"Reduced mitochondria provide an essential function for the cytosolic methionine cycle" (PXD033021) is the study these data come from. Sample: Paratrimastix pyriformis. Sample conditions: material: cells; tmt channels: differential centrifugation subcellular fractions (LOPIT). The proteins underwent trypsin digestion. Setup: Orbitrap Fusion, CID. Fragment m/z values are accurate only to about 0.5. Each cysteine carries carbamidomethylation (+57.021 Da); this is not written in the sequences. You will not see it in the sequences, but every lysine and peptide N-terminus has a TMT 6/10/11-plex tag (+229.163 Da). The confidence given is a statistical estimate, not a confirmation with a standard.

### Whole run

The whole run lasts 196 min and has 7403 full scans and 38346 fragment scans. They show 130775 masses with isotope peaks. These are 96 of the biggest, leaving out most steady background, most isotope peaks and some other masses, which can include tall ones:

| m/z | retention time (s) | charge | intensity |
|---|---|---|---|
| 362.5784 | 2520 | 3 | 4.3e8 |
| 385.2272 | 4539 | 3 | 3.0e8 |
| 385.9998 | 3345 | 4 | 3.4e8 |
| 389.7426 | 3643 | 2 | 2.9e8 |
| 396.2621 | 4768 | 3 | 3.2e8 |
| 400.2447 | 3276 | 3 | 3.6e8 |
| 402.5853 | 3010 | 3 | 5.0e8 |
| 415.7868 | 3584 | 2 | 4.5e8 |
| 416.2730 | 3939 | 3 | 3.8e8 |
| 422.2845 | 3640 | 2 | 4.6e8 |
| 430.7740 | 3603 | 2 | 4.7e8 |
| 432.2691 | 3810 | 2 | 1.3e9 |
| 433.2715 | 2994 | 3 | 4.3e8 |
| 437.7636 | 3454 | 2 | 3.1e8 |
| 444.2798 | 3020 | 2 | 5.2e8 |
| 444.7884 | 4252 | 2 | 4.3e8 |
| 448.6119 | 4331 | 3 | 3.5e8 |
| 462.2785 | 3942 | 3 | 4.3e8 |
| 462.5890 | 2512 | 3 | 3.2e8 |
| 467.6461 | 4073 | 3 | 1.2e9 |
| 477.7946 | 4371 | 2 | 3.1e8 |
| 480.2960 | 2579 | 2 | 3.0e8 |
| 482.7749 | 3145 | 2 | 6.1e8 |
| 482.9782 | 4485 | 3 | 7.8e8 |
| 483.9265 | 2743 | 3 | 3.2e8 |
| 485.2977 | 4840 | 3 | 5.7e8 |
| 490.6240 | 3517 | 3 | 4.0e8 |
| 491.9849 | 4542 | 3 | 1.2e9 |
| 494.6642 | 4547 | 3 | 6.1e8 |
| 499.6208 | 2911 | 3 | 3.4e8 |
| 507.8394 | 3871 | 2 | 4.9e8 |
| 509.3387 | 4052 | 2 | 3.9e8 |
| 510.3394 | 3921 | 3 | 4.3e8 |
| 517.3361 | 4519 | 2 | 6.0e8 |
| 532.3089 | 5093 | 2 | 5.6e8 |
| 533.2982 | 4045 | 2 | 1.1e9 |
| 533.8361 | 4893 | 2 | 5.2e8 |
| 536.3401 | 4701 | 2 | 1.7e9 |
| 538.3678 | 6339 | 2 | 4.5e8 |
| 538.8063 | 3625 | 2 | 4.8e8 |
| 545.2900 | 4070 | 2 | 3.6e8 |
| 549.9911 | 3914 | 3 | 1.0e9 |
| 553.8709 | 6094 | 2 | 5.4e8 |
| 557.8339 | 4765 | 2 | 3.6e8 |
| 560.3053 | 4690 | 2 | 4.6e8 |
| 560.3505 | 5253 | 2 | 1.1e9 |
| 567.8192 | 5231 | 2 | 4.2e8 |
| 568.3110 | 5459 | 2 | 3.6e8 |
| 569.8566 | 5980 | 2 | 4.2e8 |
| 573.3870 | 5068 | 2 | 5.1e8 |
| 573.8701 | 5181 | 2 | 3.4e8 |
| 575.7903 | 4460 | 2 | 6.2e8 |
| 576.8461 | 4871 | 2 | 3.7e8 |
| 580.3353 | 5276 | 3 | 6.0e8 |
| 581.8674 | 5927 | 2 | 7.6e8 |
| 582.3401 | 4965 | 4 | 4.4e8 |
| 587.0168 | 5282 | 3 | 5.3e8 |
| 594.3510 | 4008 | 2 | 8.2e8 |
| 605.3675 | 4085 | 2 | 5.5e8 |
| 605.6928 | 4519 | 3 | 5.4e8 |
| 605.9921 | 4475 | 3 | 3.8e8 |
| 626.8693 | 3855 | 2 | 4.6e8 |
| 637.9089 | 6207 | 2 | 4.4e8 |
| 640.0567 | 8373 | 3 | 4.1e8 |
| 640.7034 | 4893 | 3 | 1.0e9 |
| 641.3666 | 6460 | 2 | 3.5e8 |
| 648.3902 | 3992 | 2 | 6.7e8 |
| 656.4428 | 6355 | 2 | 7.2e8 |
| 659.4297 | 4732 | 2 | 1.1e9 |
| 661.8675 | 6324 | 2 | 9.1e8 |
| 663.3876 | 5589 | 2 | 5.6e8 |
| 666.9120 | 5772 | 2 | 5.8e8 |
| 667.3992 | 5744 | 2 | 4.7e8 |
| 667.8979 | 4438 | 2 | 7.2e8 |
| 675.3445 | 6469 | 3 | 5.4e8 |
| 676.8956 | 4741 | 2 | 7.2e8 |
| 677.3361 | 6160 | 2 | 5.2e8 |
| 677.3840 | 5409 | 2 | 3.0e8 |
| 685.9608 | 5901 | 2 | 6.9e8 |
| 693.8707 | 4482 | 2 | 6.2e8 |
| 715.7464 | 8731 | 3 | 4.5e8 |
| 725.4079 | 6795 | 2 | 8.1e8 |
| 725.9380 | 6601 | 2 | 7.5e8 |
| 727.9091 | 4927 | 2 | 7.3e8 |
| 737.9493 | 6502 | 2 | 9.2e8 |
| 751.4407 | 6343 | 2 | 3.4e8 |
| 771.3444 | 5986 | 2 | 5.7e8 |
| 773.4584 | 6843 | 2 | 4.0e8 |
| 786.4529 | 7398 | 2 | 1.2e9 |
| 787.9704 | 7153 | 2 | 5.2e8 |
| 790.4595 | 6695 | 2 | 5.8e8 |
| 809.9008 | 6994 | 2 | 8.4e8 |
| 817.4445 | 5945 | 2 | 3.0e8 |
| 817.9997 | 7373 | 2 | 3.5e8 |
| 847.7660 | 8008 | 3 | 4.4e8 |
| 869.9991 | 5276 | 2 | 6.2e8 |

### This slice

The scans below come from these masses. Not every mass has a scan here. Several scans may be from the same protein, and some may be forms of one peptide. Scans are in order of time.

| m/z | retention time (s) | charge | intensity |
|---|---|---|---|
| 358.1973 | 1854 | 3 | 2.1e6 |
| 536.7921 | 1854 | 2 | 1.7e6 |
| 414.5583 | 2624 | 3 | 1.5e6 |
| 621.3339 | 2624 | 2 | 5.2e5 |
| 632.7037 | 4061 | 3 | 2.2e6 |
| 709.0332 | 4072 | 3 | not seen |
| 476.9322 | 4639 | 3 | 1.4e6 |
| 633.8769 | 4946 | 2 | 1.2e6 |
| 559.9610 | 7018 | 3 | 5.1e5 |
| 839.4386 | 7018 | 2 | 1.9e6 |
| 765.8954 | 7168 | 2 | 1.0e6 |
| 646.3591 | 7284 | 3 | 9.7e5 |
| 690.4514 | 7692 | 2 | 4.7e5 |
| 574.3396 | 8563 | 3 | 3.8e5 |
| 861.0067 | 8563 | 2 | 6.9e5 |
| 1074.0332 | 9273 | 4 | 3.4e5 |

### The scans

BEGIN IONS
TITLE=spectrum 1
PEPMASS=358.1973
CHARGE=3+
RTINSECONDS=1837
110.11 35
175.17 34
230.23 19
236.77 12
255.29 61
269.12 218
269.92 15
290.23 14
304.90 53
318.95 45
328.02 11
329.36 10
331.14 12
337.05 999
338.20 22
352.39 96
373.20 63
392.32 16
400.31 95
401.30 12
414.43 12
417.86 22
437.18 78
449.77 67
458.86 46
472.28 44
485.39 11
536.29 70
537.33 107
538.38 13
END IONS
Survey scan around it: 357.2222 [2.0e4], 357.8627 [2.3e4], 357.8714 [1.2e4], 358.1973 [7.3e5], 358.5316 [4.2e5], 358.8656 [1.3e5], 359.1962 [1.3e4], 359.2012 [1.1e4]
Best hit: VAHVM(ox)DR
ID confidence: secure
Protein: MIP plasma membrane transporter (PAPYR_6972, A0ABQ8UE09)
Peak identities:
mz,ion
110.11,Imm-H
175.17,y1
269.12,y4^2 or b3^2
318.95,b4^2
337.05,y5^2
352.39,parent-H2O^3
400.31,b2
401.30,b2 iso1
437.18,y3
449.77,b6^2
536.29,y4
537.33,b3
538.38,b3 iso1

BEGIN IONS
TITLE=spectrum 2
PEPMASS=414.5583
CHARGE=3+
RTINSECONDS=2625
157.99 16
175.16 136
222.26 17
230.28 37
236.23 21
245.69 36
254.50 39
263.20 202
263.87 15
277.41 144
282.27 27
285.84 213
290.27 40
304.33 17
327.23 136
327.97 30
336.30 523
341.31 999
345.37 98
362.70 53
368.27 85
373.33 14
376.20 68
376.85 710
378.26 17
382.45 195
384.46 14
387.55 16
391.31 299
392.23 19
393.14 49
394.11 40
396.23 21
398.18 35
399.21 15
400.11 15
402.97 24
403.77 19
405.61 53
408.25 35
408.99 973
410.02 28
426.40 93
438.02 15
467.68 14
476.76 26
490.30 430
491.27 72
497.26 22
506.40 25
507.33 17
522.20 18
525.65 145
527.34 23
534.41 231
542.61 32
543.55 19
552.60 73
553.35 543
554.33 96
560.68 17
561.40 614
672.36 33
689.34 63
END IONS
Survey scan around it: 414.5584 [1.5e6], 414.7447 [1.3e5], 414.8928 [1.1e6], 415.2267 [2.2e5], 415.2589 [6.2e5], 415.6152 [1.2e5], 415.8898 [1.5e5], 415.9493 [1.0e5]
Best hit: WHQAVTDR
ID confidence: secure
Protein: Translocase of outer mitochondrial membrane 40 (PAPYR_2518, A0ABQ8URW3)
Peak identities:
mz,ion
175.16,y1
245.69,y4^2
277.41,b2^2
290.27,y2
341.31,b3^2
345.37,y6^2
376.85,b4^2
391.31,y3
392.23,y3 iso1
426.40,b5^2
476.76,b6^2
490.30,y4
491.27,y4 iso1
534.41,b7^2
553.35,b2
554.33,b2 iso1
561.40,y5
672.36,y6-NH3
689.34,y6

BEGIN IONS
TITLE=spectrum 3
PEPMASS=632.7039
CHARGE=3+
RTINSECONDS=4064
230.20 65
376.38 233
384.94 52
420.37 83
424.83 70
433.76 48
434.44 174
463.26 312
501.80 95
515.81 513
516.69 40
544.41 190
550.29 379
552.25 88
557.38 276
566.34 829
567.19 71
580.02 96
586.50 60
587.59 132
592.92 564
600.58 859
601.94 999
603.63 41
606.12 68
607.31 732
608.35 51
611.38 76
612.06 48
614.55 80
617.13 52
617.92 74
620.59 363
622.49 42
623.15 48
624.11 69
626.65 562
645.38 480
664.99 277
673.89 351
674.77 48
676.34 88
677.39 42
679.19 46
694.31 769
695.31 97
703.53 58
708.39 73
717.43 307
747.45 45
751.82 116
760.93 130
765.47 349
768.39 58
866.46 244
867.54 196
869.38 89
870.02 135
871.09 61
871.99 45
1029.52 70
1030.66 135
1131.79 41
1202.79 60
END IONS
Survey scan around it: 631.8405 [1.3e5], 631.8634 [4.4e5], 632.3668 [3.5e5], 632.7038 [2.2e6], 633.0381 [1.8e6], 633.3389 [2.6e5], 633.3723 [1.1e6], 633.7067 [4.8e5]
Best hit: RPALTVYTASGSSK
ID confidence: secure
Protein: MIP plasma membrane transporter (PAPYR_6972, A0ABQ8UE09)
Peak identities:
mz,ion
376.38,y1
384.94,b5^2
424.83,y7-H2O^2
433.76,y7^2
434.44,b6^2
463.26,y2
550.29,y3
557.38,b8-H2O^2
566.34,b8^2
592.92,b9-H2O^2
601.94,b9^2
607.31,y4
608.35,y4 iso1
626.65,parent-H2O^3
645.38,b10^2
664.99,b11-H2O^2
673.89,b11^2
676.34,y5-H2O
694.31,y5
695.31,y5 iso1
708.39,b12-H2O^2
717.43,b12^2
751.82,b13-H2O^2
760.93,b13^2
765.47,y6
768.39,b5
866.46,y7
1029.52,y8
1030.66,b7
1131.79,b8
1202.79,b9

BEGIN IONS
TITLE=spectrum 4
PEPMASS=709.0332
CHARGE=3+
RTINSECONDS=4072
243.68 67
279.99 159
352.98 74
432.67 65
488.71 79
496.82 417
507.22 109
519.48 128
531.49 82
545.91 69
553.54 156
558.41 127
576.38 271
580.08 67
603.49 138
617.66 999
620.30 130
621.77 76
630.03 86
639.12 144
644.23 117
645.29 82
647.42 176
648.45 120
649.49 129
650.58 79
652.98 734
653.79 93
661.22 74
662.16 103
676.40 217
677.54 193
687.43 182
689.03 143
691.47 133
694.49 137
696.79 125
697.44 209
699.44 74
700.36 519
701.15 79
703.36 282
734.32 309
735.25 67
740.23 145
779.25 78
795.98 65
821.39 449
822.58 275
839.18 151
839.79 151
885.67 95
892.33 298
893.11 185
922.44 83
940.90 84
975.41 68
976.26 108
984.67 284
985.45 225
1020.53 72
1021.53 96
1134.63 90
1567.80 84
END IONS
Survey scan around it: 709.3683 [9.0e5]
Best hit: GRDFTGELQASSAGATTAR
ID confidence: secure
Protein: Translocase of outer mitochondrial membrane 40 (PAPYR_2518, A0ABQ8URW3)
Peak identities:
mz,ion
279.99,b3^2
432.67,b6^2
496.82,b7^2
519.48,y5
553.54,b8^2
576.38,y6
617.66,b9^2
647.42,y7
652.98,b10^2
687.43,b4-H2O or b11-H2O^2
696.79,b11^2
703.36,parent-H2O^3
734.32,y8
735.25,y8 iso1
740.23,b12^2
821.39,y9
822.58,y9 iso1
839.79,b15^2
892.33,y10
940.90,b17^2
975.41,b7-NH3
976.26,b18^2
1020.53,y11
1567.80,y16

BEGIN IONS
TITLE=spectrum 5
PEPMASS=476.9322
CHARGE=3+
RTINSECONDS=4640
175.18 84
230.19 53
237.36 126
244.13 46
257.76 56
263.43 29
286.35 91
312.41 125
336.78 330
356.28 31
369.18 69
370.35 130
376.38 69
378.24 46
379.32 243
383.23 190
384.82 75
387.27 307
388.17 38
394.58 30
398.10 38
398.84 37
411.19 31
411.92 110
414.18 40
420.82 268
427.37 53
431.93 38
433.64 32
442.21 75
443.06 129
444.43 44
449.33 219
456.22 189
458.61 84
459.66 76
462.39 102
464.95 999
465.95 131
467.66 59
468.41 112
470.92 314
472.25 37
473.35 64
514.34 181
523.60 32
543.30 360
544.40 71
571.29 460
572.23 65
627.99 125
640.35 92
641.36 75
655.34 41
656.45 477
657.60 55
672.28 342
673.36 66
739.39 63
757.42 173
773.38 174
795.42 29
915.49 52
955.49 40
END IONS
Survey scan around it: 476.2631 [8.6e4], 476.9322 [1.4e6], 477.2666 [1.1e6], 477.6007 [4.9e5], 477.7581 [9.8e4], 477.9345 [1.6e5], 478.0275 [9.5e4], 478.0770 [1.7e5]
Best hit: LEAITTGMAHR
ID confidence: secure
Protein: Alpha-1,3/1,6-mannosyltransferase ALG2 (PAPYR_3343, A0ABQ8UMC4)
Peak identities:
mz,ion
175.18,y1
286.35,y5^2
336.78,y6^2
370.35,b5-H2O^2
379.32,b5^2
383.23,y3
387.27,y7^2
420.82,b6-H2O^2
449.33,b7-H2O^2
458.61,b7^2
470.92,parent-H2O^3
472.25,b2
514.34,y4
543.30,b3
544.40,b3 iso1
571.29,y5
572.23,y5 iso1
627.99,b10^2
655.34,y6-NH3
656.45,b4
657.60,b4 iso1
672.28,y6
673.36,y6 iso1
757.42,b5
773.38,y7
915.49,b7

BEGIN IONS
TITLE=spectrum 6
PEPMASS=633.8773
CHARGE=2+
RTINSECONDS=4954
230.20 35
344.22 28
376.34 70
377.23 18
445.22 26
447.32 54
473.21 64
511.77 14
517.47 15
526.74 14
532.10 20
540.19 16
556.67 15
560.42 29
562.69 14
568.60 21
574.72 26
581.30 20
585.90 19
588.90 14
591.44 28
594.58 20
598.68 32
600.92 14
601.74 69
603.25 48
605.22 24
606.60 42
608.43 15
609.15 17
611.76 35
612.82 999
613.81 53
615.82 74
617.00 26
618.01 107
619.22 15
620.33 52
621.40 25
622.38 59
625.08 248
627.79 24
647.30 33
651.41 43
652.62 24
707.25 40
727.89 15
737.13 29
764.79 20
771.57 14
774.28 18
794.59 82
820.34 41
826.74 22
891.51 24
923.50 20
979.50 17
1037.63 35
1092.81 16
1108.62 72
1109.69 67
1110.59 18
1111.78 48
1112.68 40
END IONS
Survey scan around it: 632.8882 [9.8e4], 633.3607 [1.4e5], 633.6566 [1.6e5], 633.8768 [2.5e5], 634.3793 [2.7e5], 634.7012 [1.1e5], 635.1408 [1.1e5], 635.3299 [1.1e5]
Best hit: NEFSIAK
ID confidence: secure
Protein: Uncharacterized protein (PAPYR_4714, A0ABQ8UNW5)
Peak identities:
mz,ion
344.22,b1
376.34,y1
377.23,y1 iso1
445.22,a2
447.32,y2
473.21,b2
560.42,y3
603.25,b3-NH3
620.33,b3
621.40,b3 iso1
625.08,parent-H2O^2
647.30,y4
707.25,b4
794.59,y5
820.34,b5
891.51,b6

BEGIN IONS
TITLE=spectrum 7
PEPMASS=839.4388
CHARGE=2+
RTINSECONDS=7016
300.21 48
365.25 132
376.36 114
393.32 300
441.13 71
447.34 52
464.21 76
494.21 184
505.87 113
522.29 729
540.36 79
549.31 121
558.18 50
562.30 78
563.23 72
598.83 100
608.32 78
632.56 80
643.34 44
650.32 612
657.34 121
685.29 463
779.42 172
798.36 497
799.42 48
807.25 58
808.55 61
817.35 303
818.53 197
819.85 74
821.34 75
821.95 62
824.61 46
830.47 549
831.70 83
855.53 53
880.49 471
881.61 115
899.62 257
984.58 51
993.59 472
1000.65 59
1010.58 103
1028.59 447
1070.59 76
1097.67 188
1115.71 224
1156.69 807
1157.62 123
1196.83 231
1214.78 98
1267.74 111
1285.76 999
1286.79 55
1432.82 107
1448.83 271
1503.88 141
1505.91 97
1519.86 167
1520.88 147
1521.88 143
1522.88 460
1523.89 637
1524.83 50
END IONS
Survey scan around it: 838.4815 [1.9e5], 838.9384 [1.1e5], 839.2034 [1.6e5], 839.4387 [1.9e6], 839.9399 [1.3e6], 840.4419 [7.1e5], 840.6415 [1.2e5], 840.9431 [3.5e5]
Best hit: YEYLTESVAFAR
ID confidence: secure
Protein: N-alpha-acetyltransferase 25 (PAPYR_5013, A0ABQ8UIZ6)
Peak identities:
mz,ion
365.25,a1
376.36,y3-NH3
393.32,y3 or b1
447.34,y4-NH3
464.21,y4
494.21,a2
522.29,b2
632.56,y6-H2O
643.34,y11^2
650.32,y6
657.34,a3
685.29,b3
779.42,y7
798.36,b4
799.42,b4 iso1
830.47,parent-H2O^2
880.49,y8
899.62,b5
993.59,y9
1000.65,a6
1010.58,b6-H2O
1028.59,b6
1097.67,b7-H2O
1115.71,b7
1156.69,y10
1157.62,y10 iso1
1214.78,b8
1267.74,b9-H2O or y11-H2O
1285.76,y11
1286.79,y11 iso1
1432.82,b10
1503.88,b11

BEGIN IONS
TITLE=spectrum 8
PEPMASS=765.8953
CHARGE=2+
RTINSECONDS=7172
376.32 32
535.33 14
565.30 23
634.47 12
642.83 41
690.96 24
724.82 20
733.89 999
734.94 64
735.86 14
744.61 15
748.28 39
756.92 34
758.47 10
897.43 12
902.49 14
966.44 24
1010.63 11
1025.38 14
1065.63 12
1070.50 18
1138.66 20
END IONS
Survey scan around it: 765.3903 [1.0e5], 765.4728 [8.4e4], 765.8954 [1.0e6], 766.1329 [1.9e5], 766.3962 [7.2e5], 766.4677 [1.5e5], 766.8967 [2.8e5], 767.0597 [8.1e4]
Best hit: EM(ox)FALEVFGSR
ID confidence: probable
Protein: Alpha-1,3/1,6-mannosyltransferase ALG2 (PAPYR_3343, A0ABQ8UMC4)
Peak identities:
mz,ion
565.30,y5
756.92,parent-H2O^2
966.44,b6
1065.63,b7

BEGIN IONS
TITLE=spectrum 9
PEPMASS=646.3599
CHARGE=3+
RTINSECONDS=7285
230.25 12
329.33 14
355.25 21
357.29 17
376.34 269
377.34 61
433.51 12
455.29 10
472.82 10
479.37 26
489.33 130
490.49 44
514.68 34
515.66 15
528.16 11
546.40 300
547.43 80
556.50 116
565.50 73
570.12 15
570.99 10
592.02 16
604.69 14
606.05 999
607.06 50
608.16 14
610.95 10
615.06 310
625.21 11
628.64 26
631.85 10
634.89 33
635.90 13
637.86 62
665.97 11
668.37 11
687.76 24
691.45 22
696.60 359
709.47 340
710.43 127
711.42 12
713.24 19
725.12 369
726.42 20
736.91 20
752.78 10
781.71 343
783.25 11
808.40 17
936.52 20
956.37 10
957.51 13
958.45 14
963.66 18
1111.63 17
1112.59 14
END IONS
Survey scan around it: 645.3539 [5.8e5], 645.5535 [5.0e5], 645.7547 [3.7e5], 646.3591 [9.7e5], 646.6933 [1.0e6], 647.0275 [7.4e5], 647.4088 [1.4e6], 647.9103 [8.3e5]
Best hit: YYQCIATVYGLK
ID confidence: secure
Protein: N-alpha-acetyltransferase 25 (PAPYR_5013, A0ABQ8UIZ6)
Peak identities:
mz,ion
355.25,y4^2
376.34,y1
377.34,y1 iso1
479.37,b5^2
489.33,y2
490.49,y2 iso1
514.68,b6^2
546.40,y3
556.50,b7-H2O^2 or b2
565.50,b7^2
606.05,b8-H2O^2
615.06,b8^2
696.60,b9^2
709.47,y4
710.43,y4 iso1
725.12,b10^2
781.71,b11^2

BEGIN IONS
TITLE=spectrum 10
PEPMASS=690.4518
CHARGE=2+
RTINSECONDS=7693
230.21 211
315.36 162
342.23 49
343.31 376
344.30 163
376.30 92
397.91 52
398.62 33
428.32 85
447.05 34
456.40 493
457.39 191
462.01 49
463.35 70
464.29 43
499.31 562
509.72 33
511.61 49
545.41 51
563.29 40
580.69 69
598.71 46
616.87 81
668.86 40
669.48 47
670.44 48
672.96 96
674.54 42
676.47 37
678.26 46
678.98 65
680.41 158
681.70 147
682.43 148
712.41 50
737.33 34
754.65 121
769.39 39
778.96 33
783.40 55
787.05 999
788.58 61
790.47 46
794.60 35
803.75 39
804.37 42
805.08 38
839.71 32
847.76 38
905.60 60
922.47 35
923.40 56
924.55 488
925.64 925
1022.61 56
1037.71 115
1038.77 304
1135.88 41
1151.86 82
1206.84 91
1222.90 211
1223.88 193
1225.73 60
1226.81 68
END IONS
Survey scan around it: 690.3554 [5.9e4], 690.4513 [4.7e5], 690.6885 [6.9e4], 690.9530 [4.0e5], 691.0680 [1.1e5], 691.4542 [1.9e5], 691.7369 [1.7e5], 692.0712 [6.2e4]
Best hit: LLPQLQVLAR
ID confidence: secure
Protein: Ion-transporting P-type ATPase (PAPYR_935, A0ABQ8UT67)
Peak identities:
mz,ion
315.36,a1
342.23,y3-NH3
343.31,b1
428.32,a2
456.40,b2
457.39,b2 iso1
681.70,parent-H2O^2
682.43,y6-NH3
794.60,b5
905.60,b6-NH3
924.55,y8
1037.71,y9

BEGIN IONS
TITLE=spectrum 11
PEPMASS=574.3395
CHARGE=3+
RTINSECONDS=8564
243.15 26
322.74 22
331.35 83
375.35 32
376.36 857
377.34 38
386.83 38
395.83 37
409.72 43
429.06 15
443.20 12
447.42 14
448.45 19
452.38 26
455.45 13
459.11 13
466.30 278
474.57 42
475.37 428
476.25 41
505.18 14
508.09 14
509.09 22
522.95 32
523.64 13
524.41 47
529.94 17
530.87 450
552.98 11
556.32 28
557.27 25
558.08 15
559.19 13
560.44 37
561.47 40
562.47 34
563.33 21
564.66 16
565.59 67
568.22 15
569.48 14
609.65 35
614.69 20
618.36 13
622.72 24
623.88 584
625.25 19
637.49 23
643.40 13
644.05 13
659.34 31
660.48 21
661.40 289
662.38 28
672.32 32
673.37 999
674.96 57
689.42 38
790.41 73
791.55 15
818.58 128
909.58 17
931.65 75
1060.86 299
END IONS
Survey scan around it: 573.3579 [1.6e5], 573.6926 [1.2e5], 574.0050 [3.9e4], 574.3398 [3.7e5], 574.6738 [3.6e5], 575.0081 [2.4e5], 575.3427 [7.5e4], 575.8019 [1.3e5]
Best hit: GAFLAEIEWVK
ID confidence: secure
Protein: N-alpha-acetyltransferase 25 (PAPYR_5013, A0ABQ8UIZ6)
Peak identities:
mz,ion
331.35,y3^2
376.36,y1
377.34,y1 iso1
395.83,y4^2
452.38,y5^2
466.30,b7^2
475.37,y2
476.25,y2 iso1
530.87,b8^2
623.88,b9^2
661.40,y3
662.38,y3 iso1
673.37,b10^2
689.42,b5
790.41,y4
791.55,y4 iso1
818.58,b6
931.65,b7
1060.86,b8

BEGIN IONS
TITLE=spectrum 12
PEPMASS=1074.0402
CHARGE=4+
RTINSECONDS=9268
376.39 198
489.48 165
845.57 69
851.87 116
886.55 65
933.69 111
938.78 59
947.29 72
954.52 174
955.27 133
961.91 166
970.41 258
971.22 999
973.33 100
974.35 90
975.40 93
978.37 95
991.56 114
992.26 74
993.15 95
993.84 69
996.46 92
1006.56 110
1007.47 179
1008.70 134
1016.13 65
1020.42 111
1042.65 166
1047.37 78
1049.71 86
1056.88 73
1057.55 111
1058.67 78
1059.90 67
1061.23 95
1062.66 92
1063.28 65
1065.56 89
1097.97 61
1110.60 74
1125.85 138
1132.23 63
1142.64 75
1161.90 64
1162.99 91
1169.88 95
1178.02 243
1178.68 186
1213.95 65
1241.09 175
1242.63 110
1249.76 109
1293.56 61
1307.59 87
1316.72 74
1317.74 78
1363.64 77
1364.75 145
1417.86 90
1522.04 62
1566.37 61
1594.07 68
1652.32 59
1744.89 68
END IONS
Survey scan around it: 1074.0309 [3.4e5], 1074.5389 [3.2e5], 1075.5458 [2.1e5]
Best hit: RHALTNVRNPAIPPMGMEEALAQFGPSPGAQAM(ox)MTAER
ID confidence: outside chance
Not ruled out: RHALTNVRNPAIPPMGMEEALAQFGPSPGAQAMM(ox)TAER (outside chance); RHALTNVRNPAIPPMGM(ox)EEALAQFGPSPGAQAMMTAER (outside chance); RHALTNVRNPAIPPM(ox)GMEEALAQFGPSPGAQAMMTAER (outside chance)
Localization is not certain.
Protein: Uncharacterized protein (PAPYR_2494, A0ABQ8UPE8), if the peptide is right
Peak identities, assuming the first:
mz,ion
975.40,y19^2
1006.56,y9-H2O
1007.47,y9-NH3
1169.88,y22^2
1178.68,y11
1417.86,y27^2

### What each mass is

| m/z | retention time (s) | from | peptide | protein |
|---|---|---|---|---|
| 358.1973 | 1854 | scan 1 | VAHVM(ox)DR | MIP plasma membrane transporter (A0ABQ8UE09) |
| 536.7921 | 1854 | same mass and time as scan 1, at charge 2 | VAHVM(ox)DR | MIP plasma membrane transporter (A0ABQ8UE09) |
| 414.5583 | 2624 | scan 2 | WHQAVTDR | Translocase of outer mitochondrial membrane 40 (A0ABQ8URW3) |
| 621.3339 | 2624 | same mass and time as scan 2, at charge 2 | WHQAVTDR | Translocase of outer mitochondrial membrane 40 (A0ABQ8URW3) |
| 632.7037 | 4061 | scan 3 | RPALTVYTASGSSK | MIP plasma membrane transporter (A0ABQ8UE09) |
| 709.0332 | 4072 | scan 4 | GRDFTGELQASSAGATTAR | Translocase of outer mitochondrial membrane 40 (A0ABQ8URW3) |
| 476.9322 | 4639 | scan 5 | LEAITTGMAHR | Alpha-1,3/1,6-mannosyltransferase ALG2 (A0ABQ8UMC4) |
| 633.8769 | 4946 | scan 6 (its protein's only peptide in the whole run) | NEFSIAK | Uncharacterized protein (A0ABQ8UNW5) (rests on one peptide) |
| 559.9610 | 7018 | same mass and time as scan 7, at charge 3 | YEYLTESVAFAR | N-alpha-acetyltransferase 25 (A0ABQ8UIZ6) |
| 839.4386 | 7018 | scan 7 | YEYLTESVAFAR | N-alpha-acetyltransferase 25 (A0ABQ8UIZ6) |
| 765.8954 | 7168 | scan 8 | EM(ox)FALEVFGSR | Alpha-1,3/1,6-mannosyltransferase ALG2 (A0ABQ8UMC4) |
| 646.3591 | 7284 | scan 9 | YYQCIATVYGLK | N-alpha-acetyltransferase 25 (A0ABQ8UIZ6) |
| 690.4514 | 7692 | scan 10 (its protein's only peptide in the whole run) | LLPQLQVLAR | Ion-transporting P-type ATPase (A0ABQ8UT67) (rests on one peptide) |
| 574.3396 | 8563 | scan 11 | GAFLAEIEWVK | N-alpha-acetyltransferase 25 (A0ABQ8UIZ6) |
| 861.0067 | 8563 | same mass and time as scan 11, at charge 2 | GAFLAEIEWVK | N-alpha-acetyltransferase 25 (A0ABQ8UIZ6) |
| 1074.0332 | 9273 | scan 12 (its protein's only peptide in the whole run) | RHALTNVRNPAIPPMGMEEALAQFGPSPGAQAM(ox)MTAER (only a guess) | Uncharacterized protein (A0ABQ8UPE8), if the peptide is right (rests on one peptide) |

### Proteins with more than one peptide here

- Scans 1 and 3: 2 peptides of MIP plasma membrane transporter (PAPYR_6972, A0ABQ8UE09). These scans cover residues 7-13 and 198-211 of its 291 residues.
- Scans 2 and 4: 2 peptides of Translocase of outer mitochondrial membrane 40 (PAPYR_2518, A0ABQ8URW3). These scans cover residues 125-151 of its 281 residues.
- Scans 5 and 8: 2 peptides of Alpha-1,3/1,6-mannosyltransferase ALG2 (PAPYR_3343, A0ABQ8UMC4). These scans cover residues 147-157 and 529-539 of its 555 residues.
- Scans 7, 9 and 11: 3 peptides of N-alpha-acetyltransferase 25 (PAPYR_5013, A0ABQ8UIZ6). These scans cover residues 352-362, 514-525 and 759-770 of its 1157 residues.